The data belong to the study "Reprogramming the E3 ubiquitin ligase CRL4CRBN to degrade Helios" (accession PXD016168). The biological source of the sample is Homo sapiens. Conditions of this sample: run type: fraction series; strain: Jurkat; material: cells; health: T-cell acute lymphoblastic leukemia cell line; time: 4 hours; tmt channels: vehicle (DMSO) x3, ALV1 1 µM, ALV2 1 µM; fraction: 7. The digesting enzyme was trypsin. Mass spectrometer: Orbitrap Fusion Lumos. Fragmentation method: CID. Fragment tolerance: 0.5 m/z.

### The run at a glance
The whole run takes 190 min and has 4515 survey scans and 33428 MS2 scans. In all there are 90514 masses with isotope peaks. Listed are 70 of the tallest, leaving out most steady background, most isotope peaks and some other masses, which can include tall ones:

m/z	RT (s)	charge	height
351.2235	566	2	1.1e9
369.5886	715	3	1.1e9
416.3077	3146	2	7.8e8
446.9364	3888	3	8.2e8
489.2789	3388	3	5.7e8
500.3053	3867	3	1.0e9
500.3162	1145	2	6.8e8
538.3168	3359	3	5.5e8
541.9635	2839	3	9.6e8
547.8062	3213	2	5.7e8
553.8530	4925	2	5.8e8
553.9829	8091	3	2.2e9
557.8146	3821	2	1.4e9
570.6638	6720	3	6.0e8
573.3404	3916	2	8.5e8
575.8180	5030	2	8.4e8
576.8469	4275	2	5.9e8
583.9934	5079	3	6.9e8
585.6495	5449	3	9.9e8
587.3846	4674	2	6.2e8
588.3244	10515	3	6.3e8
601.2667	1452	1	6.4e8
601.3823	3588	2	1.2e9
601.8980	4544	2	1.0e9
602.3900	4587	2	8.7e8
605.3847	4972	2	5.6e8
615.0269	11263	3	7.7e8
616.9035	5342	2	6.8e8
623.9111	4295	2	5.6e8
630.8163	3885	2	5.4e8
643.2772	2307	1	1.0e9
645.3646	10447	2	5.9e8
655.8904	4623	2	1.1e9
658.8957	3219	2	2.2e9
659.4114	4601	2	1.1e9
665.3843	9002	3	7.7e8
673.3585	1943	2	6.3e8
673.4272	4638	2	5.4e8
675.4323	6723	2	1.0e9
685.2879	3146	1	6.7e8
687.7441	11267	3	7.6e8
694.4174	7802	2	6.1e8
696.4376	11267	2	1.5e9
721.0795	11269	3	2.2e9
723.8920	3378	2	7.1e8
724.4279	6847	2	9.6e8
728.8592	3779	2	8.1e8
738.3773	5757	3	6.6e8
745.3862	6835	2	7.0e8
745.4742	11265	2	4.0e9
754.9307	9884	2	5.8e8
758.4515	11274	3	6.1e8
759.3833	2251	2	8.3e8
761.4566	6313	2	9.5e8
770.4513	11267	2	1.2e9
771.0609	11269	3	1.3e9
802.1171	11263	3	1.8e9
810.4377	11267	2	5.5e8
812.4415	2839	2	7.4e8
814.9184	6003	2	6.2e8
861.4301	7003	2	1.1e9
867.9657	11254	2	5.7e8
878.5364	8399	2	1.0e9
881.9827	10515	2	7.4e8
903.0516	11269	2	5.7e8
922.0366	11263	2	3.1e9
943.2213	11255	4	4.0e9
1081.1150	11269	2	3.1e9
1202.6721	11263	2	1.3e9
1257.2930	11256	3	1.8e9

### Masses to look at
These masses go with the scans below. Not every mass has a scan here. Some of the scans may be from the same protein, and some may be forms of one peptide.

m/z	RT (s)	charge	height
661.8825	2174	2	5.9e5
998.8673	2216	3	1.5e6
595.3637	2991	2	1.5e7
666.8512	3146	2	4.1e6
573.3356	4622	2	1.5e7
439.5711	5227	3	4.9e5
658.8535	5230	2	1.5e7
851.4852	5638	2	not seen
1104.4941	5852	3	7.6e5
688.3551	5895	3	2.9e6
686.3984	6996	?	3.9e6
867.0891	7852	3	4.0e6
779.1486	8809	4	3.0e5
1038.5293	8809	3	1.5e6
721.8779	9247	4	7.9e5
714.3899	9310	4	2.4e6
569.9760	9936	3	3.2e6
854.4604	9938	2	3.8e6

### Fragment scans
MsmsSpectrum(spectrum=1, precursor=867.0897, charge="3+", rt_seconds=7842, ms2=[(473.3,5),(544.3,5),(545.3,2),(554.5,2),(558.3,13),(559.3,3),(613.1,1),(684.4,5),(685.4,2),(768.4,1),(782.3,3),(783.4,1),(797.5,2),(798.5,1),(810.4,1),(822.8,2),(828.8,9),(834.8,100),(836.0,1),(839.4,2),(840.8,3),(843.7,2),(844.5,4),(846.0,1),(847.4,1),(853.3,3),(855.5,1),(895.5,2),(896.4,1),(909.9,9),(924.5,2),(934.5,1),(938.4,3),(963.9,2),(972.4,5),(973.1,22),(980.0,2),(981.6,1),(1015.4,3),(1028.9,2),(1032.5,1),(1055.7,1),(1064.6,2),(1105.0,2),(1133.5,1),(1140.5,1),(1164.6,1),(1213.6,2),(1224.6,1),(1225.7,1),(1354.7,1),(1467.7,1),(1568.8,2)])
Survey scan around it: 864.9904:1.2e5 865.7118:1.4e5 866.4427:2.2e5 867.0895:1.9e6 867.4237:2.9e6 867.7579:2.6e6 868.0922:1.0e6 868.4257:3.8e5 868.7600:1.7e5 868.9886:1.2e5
Candidate sequences: {"[TMT6plex]-QDAPPWGSGVELTHLGS[Phospho]PSAQR": "very high, 98%"}
Fragment annotation: 473.3: b2; 544.3: b3; 545.3: b3 13C; 558.3: y5; 559.3: y5 13C; 684.4: y7-H3PO4; 685.4: y7-H3PO4 13C; 782.3: y7; 783.4: y7 13C; 797.5: y8-H3PO4; 798.5: y8-H3PO4 13C; 834.8: precursor-H3PO4+++; 853.3: b14++; 895.5: y8; 896.4: y8 13C; 909.9: b15++; 934.5: y9-H3PO4; 972.4: b17-H3PO4++; 1064.6: b19-H3PO4++; 1213.6: b21++

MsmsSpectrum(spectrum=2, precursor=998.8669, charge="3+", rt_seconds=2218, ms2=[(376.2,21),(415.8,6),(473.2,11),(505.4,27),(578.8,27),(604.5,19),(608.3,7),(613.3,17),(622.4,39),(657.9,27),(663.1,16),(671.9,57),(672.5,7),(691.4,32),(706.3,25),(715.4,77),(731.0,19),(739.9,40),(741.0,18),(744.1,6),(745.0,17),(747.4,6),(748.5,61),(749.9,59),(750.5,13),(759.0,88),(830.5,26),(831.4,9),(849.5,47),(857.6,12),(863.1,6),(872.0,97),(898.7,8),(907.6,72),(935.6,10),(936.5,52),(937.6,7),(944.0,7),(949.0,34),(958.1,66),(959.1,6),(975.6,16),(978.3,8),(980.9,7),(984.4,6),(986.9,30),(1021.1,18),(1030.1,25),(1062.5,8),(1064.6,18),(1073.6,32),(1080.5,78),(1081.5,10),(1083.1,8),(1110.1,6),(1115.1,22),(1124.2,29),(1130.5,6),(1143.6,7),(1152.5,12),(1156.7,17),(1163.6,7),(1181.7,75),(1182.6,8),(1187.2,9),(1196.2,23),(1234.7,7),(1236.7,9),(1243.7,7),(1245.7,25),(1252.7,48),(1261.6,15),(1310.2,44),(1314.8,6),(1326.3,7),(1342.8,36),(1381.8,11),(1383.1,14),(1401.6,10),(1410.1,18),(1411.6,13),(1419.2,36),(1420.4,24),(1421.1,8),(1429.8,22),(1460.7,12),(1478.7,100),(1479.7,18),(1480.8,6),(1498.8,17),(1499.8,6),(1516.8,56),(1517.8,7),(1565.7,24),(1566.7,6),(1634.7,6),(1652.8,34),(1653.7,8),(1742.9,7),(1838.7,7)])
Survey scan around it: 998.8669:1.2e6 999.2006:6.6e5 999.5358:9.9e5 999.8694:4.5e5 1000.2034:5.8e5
Candidate sequences: {"[TMT6plex]-NEK[TMT6plex]PTQSVSSPEATSGSTGSVEK[TMT6plex]": "very high, 99%"}
Fragment annotation: 376.2: y1; 415.8: b3++; 473.2: b2; 505.4: y2; 578.8: b6++; 604.5: y3; 622.4: b7++; 671.9: b8++; 691.4: y4; 715.4: b9++; 731.0: y13-H2O++; 739.9: y13++; 748.5: y5; 759.0: b10++; 830.5: b3; 849.5: y6; 863.1: b12-H2O++; 872.0: b12++; 898.7: b13-H2O++; 907.6: b13++; 936.5: y7; 937.6: y7 13C; 949.0: b14-H2O++; 958.1: b14++; 1021.1: b16-H2O++; 1030.1: b16++; 1062.5: y9-H2O; 1064.6: b17-H2O++; 1073.6: b17++; 1080.5: y9; 1081.5: y9 13C; 1083.1: y20++; 1115.1: b18-H2O++; 1124.2: b18++; 1143.6: b19-H2O++; 1152.5: b19++; 1156.7: b6; 1163.6: y10-H2O; 1181.7: y10; 1182.6: y10 13C; 1187.2: b20-H2O++; 1196.2: b20++; 1234.7: y11-H2O; 1236.7: b21-H2O++; 1243.7: b7; 1245.7: b21++; 1252.7: y11; 1261.6: y21++; 1310.2: b22++; 1314.8: a8; 1326.3: y22++; 1342.8: b8; 1381.8: y12; 1429.8: b9; 1478.7: y13; 1479.7: y13 13C; 1498.8: b10-H2O; 1516.8: b10; 1517.8: b10 13C; 1565.7: y14; 1566.7: y14 13C; 1652.8: y15; 1653.7: y15 13C; 1742.9: b12

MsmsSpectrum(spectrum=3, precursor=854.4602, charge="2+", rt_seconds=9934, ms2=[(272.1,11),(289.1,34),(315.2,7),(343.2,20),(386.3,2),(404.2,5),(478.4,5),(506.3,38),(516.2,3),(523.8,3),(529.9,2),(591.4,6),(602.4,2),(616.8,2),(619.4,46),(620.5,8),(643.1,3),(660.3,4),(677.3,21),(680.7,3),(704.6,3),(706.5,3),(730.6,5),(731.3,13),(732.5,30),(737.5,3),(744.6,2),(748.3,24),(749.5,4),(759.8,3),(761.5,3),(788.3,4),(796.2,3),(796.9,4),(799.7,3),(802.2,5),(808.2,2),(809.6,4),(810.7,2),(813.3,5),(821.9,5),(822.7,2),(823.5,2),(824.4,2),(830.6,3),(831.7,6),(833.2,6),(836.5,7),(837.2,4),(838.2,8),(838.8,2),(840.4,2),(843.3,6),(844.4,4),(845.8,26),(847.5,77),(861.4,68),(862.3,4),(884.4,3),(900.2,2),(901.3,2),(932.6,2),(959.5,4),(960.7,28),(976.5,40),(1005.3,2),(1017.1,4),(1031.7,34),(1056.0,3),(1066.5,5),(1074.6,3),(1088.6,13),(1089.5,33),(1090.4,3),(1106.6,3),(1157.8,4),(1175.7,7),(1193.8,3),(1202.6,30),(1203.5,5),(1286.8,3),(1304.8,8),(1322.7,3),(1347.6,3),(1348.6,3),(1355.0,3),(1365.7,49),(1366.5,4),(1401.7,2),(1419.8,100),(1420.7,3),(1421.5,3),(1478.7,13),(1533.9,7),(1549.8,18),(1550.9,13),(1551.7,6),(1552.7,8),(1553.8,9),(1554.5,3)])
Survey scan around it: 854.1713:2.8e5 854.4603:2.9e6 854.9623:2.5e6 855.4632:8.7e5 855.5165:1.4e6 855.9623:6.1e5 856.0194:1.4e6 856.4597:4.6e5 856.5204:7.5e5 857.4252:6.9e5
Candidate sequences: {"[TMT6plex]-LYLIDLAGSEDNR": "very high, 99%"}
Fragment annotation: 272.1: y2-NH3; 289.1: y2; 315.2: a1; 343.2: b1; 404.2: y3; 478.4: a2; 506.3: b2; 516.2: y4-NH3; 591.4: a3; 619.4: b3; 620.5: b3 13C; 660.3: y6-NH3; 677.3: y6; 731.3: y7-NH3; 732.5: b4; 748.3: y7; 749.5: y7 13C; 845.8: precursor-H2O++; 847.5: b5; 861.4: y8; 862.3: y8 13C; 932.6: a6; 960.7: b6; 976.5: y9; 1031.7: b7; 1088.6: b8; 1089.5: y10; 1090.4: y10 13C; 1157.8: b9-H2O; 1175.7: b9; 1202.6: y11; 1203.5: y11 13C; 1286.8: b10-H2O; 1304.8: b10; 1347.6: y12-H2O; 1348.6: y12-NH3; 1365.7: y12; 1366.5: y12 13C; 1401.7: b11-H2O; 1419.8: b11; 1420.7: b11 13C; 1533.9: b12

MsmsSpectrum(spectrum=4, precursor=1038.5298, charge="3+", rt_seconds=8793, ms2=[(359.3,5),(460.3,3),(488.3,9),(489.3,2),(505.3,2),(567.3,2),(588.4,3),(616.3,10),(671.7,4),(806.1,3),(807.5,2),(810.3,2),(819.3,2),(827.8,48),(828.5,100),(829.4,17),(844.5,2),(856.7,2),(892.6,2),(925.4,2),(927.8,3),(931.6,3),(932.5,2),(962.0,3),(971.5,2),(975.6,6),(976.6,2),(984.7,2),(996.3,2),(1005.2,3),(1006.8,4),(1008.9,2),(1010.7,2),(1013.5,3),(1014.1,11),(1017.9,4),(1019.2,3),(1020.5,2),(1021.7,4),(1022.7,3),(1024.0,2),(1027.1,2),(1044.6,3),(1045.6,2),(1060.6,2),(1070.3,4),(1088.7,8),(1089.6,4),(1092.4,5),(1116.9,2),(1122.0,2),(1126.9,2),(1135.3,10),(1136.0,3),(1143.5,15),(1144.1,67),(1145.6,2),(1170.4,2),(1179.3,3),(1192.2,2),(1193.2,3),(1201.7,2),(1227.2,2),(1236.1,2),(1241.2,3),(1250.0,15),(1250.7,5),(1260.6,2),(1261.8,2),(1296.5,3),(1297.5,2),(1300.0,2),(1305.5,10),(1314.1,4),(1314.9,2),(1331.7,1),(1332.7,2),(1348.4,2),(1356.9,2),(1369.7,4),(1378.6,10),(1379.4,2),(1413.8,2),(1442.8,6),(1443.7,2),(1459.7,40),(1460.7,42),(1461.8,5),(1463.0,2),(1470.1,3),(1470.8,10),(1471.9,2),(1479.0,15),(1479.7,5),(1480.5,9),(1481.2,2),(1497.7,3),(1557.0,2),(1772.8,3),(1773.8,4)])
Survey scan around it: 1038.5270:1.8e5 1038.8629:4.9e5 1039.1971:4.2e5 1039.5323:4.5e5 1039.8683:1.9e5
Candidate sequences: {"[TMT6plex]-EEQPDFLPRPTDGAASELSSIQNLNR": "very high, 99%"}
Fragment annotation: 359.3: b1; 460.3: a2; 488.3: b2; 489.3: b2 13C; 588.4: a3; 616.3: b3; 827.8: b12++ or y23-H2O+++; 828.5: b5; 829.4: b5 13C; 927.8: b15++; 931.6: y8; 932.5: y8 13C; 975.6: b6; 976.6: b6 13C; 1044.6: y9; 1045.6: y9 13C; 1070.3: y20++; 1088.7: b7; 1089.6: b7 13C; 1143.5: y21++; 1179.3: b20++; 1250.0: y23++; 1260.6: y11; 1300.0: b22++; 1378.6: y25++; 1459.7: y14; 1772.8: y17

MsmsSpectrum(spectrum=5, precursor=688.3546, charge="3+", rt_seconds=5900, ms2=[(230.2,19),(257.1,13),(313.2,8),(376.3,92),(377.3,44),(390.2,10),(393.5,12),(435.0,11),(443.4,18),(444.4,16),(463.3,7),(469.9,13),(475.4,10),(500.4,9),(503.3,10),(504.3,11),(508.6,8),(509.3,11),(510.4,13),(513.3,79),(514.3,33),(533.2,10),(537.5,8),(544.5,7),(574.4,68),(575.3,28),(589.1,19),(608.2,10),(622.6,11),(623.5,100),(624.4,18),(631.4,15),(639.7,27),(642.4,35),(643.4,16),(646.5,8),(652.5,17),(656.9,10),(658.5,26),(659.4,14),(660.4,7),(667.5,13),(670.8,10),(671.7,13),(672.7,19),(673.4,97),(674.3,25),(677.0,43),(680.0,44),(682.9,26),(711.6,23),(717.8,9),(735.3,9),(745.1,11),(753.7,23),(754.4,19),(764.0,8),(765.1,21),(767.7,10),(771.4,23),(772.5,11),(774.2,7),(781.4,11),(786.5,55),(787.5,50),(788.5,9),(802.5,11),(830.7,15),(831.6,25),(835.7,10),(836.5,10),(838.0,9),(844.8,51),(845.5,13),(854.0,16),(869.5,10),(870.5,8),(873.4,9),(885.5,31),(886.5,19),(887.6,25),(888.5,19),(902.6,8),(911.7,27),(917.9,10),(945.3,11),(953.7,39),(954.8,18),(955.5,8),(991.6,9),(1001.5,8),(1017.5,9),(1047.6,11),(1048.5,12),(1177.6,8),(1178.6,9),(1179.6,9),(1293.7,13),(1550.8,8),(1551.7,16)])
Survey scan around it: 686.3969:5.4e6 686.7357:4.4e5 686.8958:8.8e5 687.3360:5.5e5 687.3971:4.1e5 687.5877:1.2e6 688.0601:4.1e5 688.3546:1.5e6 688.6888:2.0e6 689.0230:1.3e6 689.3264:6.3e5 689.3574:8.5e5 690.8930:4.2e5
Candidate sequences: {"[TMT6plex]-C[Carbamidomethyl]LALVTC[Carbamidomethyl]MNEEHK[TMT6plex]": "very high, 98%"}
Fragment annotation: 376.3: y1; 390.2: b1; 443.4: y5++; 475.4: a2; 503.3: b2; 508.6: y6++; 513.3: y2; 514.3: y2 13C; 574.4: b3; 575.3: b3 13C; 589.1: y7++; 642.4: y3; 643.4: y3 13C; 680.0: y9-H2O++; 711.6: b10++; 771.4: y4; 772.5: y4 13C; 781.4: y11++; 786.5: b5; 844.8: b12++; 869.5: b6-H2O; 885.5: y5; 886.5: y5 13C; 887.6: b6; 1047.6: b7; 1178.6: b8; 1550.8: b11

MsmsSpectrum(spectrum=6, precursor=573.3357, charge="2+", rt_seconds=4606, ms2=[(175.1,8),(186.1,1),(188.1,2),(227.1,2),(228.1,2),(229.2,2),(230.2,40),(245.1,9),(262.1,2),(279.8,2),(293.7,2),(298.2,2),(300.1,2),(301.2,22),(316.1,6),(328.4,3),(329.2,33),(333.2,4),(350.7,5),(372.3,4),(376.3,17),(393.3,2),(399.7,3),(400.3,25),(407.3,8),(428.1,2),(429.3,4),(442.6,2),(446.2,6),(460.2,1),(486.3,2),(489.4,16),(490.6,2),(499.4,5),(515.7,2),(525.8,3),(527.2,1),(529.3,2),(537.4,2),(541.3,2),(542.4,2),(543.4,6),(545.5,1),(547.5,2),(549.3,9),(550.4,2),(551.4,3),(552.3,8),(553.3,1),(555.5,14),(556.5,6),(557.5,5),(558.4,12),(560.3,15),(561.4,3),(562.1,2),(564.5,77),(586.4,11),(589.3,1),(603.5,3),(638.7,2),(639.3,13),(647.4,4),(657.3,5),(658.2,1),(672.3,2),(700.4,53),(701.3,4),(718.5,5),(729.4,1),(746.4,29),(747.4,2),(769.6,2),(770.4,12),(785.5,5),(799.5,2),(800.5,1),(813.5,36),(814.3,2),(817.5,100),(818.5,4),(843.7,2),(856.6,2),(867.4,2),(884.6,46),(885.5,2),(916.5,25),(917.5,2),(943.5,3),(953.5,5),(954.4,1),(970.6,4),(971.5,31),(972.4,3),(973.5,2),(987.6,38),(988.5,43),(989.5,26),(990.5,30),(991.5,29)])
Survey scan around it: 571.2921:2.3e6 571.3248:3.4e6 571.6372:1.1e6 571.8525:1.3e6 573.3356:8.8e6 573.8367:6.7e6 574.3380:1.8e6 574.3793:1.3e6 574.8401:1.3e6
Candidate sequences: {"[TMT6plex]-VAWNLASR": "very high, 99%"}
Fragment annotation: 175.1: y1; 245.1: y2-NH3; 262.1: y2; 301.2: a1; 316.1: y3-NH3; 329.2: b1; 333.2: y3; 372.3: a2; 400.3: b2; 429.3: y4-NH3; 446.2: y4; 542.4: y5-H2O; 543.4: y5-NH3; 558.4: a3; 560.3: y5; 561.4: y5 13C; 564.5: precursor-H2O++; 586.4: b3; 700.4: b4; 701.3: b4 13C; 746.4: y6; 747.4: y6 13C; 785.5: a5; 799.5: y7-H2O; 813.5: b5; 814.3: b5 13C; 817.5: y7; 818.5: y7 13C; 867.4: b6-NH3; 884.6: b6; 885.5: b6 13C; 943.5: a7; 953.5: b7-H2O; 954.4: b7-H2O 13C; 971.5: b7; 972.4: b7 13C

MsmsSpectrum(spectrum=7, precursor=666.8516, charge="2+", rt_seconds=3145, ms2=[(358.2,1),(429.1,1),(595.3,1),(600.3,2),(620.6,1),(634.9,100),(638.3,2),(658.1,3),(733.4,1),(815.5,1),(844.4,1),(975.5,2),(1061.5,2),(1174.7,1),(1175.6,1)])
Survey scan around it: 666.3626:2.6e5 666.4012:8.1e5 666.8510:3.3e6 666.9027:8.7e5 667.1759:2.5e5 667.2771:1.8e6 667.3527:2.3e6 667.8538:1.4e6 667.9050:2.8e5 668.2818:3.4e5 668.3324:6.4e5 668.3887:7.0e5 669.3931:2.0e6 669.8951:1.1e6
Candidate sequences: {"[TMT6plex]-QLEM[Oxidation]WQPR": "high, 90%"}
Fragment annotation: 358.2: b1; 600.3: b3; 658.1: precursor-H2O++; 844.4: y6-H2O; 1061.5: b6

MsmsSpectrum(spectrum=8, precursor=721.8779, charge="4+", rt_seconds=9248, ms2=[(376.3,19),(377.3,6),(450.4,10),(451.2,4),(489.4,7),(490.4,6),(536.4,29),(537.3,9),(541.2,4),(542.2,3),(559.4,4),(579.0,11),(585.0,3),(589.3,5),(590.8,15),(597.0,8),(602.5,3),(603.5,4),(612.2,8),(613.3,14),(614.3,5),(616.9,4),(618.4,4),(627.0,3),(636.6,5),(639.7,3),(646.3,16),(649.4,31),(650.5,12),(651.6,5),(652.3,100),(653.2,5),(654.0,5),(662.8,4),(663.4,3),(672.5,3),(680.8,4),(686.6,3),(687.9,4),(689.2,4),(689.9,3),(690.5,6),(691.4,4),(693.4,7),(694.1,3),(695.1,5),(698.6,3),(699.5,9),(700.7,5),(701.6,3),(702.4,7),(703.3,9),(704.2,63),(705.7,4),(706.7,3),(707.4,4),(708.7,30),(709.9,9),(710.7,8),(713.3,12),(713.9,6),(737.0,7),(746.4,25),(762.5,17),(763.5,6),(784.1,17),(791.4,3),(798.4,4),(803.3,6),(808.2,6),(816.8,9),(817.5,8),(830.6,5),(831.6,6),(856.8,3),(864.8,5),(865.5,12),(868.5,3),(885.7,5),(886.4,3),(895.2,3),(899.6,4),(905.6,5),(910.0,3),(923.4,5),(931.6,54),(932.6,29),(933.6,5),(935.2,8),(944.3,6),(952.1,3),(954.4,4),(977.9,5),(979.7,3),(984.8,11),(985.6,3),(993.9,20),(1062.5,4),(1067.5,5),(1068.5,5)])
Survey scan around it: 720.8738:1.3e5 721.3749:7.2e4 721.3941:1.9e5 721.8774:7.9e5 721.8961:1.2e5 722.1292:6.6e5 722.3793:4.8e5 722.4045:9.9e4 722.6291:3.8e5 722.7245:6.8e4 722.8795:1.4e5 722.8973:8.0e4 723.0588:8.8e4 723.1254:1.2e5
Candidate sequences: {"[TMT6plex]-FLVNLDPSHC[Carbamidomethyl]SNN[Deamidated]GTVHLIC[Carbamidomethyl]K[TMT6plex]": "high, 85%", "[TMT6plex]-FLVNLDPSHC[Carbamidomethyl]SN[Deamidated]NGTVHLIC[Carbamidomethyl]K[TMT6plex]": "very low, 10%"}
Fragment annotation, taking the likeliest candidate: 376.3: y1; 450.4: y5++; 536.4: y2; 537.3: y2 13C; 579.0: y8++; 589.3: b3; 590.8: y13+++; 649.4: y3; 650.5: y3 13C; 652.3: y15+++; 703.3: b4; 708.7: b17+++; 746.4: b18+++; 762.5: y4; 763.5: y4 13C; 816.8: y12++; 899.6: y5; 931.6: b6; 932.6: b6 13C; 993.9: b16++

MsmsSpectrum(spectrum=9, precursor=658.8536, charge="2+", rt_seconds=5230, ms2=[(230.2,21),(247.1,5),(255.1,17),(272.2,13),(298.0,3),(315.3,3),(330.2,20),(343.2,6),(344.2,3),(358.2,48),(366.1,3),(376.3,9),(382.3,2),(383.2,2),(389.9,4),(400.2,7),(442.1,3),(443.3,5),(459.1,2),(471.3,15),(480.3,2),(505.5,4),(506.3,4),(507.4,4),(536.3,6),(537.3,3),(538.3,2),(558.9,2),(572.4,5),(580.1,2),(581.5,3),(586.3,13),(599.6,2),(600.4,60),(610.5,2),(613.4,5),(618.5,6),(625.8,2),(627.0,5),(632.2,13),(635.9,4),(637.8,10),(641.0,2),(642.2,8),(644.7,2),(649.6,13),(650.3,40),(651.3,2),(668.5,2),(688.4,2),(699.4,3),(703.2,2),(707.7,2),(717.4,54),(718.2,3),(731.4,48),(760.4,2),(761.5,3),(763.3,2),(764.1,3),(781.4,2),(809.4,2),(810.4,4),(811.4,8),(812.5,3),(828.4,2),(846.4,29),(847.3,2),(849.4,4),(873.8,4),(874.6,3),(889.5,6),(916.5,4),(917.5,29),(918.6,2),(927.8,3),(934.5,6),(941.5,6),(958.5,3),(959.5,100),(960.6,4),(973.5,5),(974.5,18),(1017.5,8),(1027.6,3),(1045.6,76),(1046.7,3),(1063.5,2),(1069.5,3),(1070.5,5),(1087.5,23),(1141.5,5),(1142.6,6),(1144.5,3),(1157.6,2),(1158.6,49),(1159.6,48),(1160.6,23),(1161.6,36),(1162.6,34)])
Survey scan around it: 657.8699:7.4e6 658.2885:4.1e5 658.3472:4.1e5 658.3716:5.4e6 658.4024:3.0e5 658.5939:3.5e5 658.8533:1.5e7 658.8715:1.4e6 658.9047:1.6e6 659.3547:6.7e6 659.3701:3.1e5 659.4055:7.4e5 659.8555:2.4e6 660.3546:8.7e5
Relative to scan 7, the neutral mass is about 16.00 Da lighter. The peaks in common include scan 7's b1 and b3. Moved by the same mass: that scan's b6 to 1045.6.
Candidate sequences: {"[TMT6plex]-QLEMWQPR": "very high, 99%"}
Fragment annotation: 255.1: y2-NH3; 272.2: y2; 330.2: a1; 358.2: b1; 382.3: y3-H2O; 400.2: y3; 443.3: a2; 471.3: b2; 572.4: a3; 586.3: y4; 600.4: b3; 650.3: precursor-H2O++; 699.4: y5-H2O; 717.4: y5; 718.2: y5 13C; 731.4: b4; 828.4: y6-H2O; 846.4: y6; 847.3: y6 13C; 889.5: a5; 917.5: b5; 918.6: b5 13C; 941.5: y7-H2O; 959.5: y7; 960.6: y7 13C; 1017.5: a6; 1027.6: b6-H2O; 1045.6: b6; 1046.7: b6 13C; 1142.6: b7

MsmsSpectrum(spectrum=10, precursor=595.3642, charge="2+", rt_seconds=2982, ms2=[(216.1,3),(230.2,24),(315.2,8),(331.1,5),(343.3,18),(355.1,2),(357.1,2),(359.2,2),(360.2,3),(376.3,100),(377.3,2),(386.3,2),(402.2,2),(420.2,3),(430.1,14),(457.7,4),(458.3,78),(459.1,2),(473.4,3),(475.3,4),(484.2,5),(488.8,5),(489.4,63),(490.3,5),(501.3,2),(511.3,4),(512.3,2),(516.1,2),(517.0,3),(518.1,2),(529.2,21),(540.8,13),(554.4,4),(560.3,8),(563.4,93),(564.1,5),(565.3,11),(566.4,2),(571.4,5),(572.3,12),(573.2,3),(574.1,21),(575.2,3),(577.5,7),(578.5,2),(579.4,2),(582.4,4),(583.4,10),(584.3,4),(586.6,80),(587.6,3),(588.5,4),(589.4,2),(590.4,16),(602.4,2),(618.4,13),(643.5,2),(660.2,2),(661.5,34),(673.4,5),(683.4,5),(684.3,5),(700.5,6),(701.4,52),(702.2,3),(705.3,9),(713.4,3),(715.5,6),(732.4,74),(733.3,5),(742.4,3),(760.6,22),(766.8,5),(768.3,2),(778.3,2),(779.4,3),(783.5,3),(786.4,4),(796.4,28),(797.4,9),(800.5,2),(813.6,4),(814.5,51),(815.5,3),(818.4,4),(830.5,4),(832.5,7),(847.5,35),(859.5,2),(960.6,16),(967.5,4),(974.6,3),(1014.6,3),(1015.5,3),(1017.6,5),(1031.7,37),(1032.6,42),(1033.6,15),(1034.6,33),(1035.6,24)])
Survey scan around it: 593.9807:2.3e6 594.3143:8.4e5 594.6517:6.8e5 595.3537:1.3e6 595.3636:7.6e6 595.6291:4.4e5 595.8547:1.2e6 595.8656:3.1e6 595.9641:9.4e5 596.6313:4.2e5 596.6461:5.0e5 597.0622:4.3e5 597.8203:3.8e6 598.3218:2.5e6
Candidate sequences: {"[TMT6plex]-TGSPEIK[TMT6plex]": "high, 95%"}
Fragment annotation: 359.2: y1-NH3; 360.2: a2; 376.3: y1; 377.3: y1 13C; 430.1: y6++; 475.3: b3; 489.4: y2; 490.3: y2 13C; 554.4: b4-H2O; 572.3: b4; 573.2: b4 13C; 586.6: precursor-H2O++; 618.4: y3; 683.4: b5-H2O; 701.4: b5; 702.2: b5 13C; 715.5: y4; 796.4: b6-H2O; 797.4: b6-H2O 13C; 814.5: b6; 815.5: b6 13C; 859.5: y6

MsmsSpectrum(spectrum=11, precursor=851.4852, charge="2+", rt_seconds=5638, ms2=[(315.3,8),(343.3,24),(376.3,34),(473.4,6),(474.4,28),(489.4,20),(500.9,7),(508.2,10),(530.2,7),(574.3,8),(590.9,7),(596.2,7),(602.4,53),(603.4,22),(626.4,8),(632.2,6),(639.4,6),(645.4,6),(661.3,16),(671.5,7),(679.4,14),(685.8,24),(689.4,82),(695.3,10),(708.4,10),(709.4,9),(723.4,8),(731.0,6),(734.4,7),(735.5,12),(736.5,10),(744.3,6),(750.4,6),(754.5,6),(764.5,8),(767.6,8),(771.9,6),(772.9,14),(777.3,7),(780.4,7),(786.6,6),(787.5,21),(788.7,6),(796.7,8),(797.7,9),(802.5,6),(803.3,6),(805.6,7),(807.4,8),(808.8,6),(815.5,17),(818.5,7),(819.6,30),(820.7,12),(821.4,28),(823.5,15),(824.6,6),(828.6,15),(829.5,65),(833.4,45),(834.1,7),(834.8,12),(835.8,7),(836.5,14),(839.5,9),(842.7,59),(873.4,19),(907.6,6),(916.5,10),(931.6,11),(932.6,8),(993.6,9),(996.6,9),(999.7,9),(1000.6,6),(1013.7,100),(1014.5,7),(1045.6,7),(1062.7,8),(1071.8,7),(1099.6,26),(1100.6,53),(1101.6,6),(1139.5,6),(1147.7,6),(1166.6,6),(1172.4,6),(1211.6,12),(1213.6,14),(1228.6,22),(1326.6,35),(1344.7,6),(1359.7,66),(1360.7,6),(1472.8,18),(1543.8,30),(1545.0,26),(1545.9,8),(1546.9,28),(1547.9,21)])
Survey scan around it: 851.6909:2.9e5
Candidate sequences: {"[TMT6plex]-IMQSPSPENLK[TMT6plex]": "very high, 99%"}
Fragment annotation: 315.3: a1; 343.3: b1; 376.3: y1; 474.4: b2; 489.4: y2; 574.3: a3; 602.4: b3; 603.4: y3; 661.3: a4; 689.4: b4; 829.5: y5; 842.7: precursor-H2O++; 873.4: b6; 916.5: y6; 996.6: y7-NH3; 1013.7: y7; 1014.5: y7 13C; 1099.6: b8; 1100.6: y8; 1101.6: y8 13C; 1213.6: b9; 1228.6: y9; 1326.6: b10; 1359.7: y10; 1360.7: y10 13C

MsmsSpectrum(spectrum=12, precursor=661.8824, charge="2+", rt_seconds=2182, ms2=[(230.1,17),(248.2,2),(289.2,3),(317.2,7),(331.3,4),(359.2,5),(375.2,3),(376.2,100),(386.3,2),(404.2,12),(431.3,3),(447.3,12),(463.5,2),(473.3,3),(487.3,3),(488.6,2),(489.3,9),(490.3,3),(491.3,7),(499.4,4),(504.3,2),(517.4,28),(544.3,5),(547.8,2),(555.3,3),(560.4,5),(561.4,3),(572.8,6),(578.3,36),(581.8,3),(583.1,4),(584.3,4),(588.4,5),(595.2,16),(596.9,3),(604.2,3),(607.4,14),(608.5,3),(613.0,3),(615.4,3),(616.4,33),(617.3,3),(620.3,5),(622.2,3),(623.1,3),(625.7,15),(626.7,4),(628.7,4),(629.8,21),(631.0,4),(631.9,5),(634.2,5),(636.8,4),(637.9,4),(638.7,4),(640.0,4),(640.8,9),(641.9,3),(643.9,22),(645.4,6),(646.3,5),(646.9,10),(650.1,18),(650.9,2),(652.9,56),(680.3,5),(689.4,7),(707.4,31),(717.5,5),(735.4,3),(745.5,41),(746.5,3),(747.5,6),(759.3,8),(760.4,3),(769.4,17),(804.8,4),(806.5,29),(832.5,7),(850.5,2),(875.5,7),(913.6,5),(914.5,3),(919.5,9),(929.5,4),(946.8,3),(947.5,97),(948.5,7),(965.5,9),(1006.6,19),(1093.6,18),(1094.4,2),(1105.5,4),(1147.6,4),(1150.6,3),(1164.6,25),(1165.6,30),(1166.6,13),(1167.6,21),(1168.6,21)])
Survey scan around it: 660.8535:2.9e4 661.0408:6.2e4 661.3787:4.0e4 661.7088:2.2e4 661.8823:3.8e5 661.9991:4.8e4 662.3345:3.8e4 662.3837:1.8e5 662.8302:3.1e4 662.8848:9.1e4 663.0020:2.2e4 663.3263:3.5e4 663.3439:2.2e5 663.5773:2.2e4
Candidate sequences: {"[TMT6plex]-SSLVESDK[TMT6plex]": "very high, 99%"}
Fragment annotation: 289.2: a1; 317.2: b1; 359.2: y1-NH3; 376.2: y1 or a2; 386.3: b2-H2O; 404.2: b2; 473.3: y2-H2O; 489.3: a3; 491.3: y2; 499.4: b3-H2O; 517.4: b3; 560.4: y3-H2O; 578.3: y3; 588.4: a4; 616.4: b4; 617.3: b4 13C; 652.9: precursor-H2O++; 689.4: y4-H2O; 707.4: y4; 745.5: b5; 746.5: b5 13C; 806.5: y5; 832.5: b6; 919.5: y6; 929.5: b7-H2O; 947.5: b7; 948.5: b7 13C; 1006.6: y7

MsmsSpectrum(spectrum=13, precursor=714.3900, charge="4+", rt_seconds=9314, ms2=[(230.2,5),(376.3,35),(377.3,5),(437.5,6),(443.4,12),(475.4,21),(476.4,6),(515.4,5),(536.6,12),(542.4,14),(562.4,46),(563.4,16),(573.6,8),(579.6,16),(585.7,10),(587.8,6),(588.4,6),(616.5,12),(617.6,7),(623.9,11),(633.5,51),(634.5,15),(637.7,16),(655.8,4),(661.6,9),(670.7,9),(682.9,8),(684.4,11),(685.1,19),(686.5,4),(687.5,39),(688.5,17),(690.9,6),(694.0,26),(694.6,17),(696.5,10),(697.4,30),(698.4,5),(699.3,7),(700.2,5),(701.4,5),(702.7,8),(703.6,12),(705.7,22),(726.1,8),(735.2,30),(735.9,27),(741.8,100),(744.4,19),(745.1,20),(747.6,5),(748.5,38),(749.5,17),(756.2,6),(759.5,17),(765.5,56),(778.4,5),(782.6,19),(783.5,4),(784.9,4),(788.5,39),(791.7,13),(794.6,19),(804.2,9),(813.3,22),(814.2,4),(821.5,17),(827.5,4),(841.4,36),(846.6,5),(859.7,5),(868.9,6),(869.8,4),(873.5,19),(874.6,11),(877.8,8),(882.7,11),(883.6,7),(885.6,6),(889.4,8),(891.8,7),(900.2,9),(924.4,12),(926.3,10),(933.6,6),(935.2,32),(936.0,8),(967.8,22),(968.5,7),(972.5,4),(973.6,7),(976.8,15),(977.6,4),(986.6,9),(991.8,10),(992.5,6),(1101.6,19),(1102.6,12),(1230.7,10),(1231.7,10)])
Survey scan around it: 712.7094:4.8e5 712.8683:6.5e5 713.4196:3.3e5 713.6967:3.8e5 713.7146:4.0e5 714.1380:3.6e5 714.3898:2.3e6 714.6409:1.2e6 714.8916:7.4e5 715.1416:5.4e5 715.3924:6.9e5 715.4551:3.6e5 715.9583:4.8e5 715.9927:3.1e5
Candidate sequences: {"[TMT6plex]-VSSLAWLDEHTLVTTSHDASVK[TMT6plex]": "very high, 99%"}
Fragment annotation: 376.3: y1; 377.3: y1 13C; 443.4: y6++; 475.4: y2; 476.4: y2 13C; 562.4: y3; 563.4: y3 13C; 585.7: y14+++; 587.8: y9++; 633.5: y4; 634.5: y4 13C; 684.4: b10++; 687.5: b5; 688.5: b5 13C; 694.0: y11++; 726.1: b11-H2O++; 735.2: b11++; 741.8: b18+++; 744.4: y12++; 748.5: y5; 749.5: y5 13C; 765.5: b19+++; 782.6: b12-H2O++; 791.7: b12++; 813.3: y13++; 841.4: b13++; 873.5: b6; 874.6: b6 13C; 877.8: y14++; 882.7: b14-H2O++; 885.6: y6; 935.2: y15++; 968.5: b7-H2O; 972.5: y7; 986.6: b7; 991.8: y16++; 1101.6: b8; 1102.6: b8 13C; 1230.7: b9

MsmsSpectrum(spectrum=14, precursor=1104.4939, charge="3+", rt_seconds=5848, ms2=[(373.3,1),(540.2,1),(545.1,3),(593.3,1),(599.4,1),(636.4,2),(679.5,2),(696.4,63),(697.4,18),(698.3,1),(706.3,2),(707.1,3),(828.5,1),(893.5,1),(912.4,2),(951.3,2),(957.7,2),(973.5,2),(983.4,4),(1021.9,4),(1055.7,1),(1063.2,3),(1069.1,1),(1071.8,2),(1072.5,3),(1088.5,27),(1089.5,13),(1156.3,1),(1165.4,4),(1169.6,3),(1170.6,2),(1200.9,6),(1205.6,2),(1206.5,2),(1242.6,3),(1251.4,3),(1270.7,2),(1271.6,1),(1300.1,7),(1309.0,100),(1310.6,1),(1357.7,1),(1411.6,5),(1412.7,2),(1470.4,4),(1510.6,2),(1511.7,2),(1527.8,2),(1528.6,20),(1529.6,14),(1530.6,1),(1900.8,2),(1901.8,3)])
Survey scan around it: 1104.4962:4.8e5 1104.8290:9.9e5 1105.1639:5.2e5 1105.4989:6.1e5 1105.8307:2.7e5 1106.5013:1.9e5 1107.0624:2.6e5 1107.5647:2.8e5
Candidate sequences: {"[TMT6plex]-ETC[Carbamidomethyl]SHEDPPEPFEEQTWATDPPEPTR": "very high, 99%"}
Fragment annotation: 696.4: y6; 697.4: y6 13C; 706.3: b10++; 912.4: y8; 957.7: b14++; 973.5: b6; 983.4: y9; 1021.9: b15++; 1088.5: b7; 1089.5: b7 13C; 1169.6: y10; 1170.6: y10 13C; 1200.9: b18++; 1251.4: b19++; 1270.7: y11; 1271.6: y11 13C; 1309.0: b20++; 1411.6: b10; 1412.7: b10 13C; 1470.4: b23++; 1900.8: y16; 1901.8: y16 13C

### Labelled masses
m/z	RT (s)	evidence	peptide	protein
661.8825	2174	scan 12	[TMT6plex]-SSLVESDK[TMT6plex]	MDN1
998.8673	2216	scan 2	[TMT6plex]-NEK[TMT6plex]PTQSVSSPEATSGSTGSVEK[TMT6plex]	NSD3
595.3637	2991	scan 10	[TMT6plex]-TGSPEIK[TMT6plex]	NSD3
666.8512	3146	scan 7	[TMT6plex]-QLEM[Oxidation]WQPR	MDN1
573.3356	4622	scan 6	[TMT6plex]-VAWNLASR	PSD4
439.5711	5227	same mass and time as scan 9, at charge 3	[TMT6plex]-QLEMWQPR	MDN1
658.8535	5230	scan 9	[TMT6plex]-QLEMWQPR	MDN1
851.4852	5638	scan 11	[TMT6plex]-IMQSPSPENLK[TMT6plex]	MDN1
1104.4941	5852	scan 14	[TMT6plex]-ETC[Carbamidomethyl]SHEDPPEPFEEQTWATDPPEPTR	PSD4
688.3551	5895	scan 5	[TMT6plex]-C[Carbamidomethyl]LALVTC[Carbamidomethyl]MNEEHK[TMT6plex]	MDN1
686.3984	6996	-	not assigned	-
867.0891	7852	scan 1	[TMT6plex]-QDAPPWGSGVELTHLGS[Phospho]PSAQR	PSD4
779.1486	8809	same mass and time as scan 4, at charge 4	[TMT6plex]-EEQPDFLPRPTDGAASELSSIQNLNR	MDN1
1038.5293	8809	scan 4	[TMT6plex]-EEQPDFLPRPTDGAASELSSIQNLNR	MDN1
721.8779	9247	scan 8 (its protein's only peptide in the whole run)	[TMT6plex]-FLVNLDPSHC[Carbamidomethyl]SNN[Deamidated]GTVHLIC[Carbamidomethyl]K[TMT6plex] (site uncertain)	MED15 (rests on one peptide)
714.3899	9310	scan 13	[TMT6plex]-VSSLAWLDEHTLVTTSHDASVK[TMT6plex]	WDR1
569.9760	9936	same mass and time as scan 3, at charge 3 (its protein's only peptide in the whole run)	[TMT6plex]-LYLIDLAGSEDNR	KIF22 (rests on one peptide)
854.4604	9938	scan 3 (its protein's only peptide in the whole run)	[TMT6plex]-LYLIDLAGSEDNR	KIF22 (rests on one peptide)

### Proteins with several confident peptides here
- Scans 1, 6 and 14: 3 peptides of PH and SEC7 domain-containing protein 4 (PSD4, Q8NDX1). These scans cover residues 35-60, 102-123 and 587-594 of its 1056 residues.
- Scans 2 and 10: 2 peptides of Histone-lysine N-methyltransferase NSD3 (NSD3, Q9BZ95). These scans cover residues 148-154 and 552-574 of its 1437 residues.
- Scans 4, 5, 7, 9, 11 and 12: 5 peptides of Midasin (MDN1, Q9NU22). These scans cover residues 190-202, 2489-2499, 3987-4020 and 5291-5298 of its 5596 residues.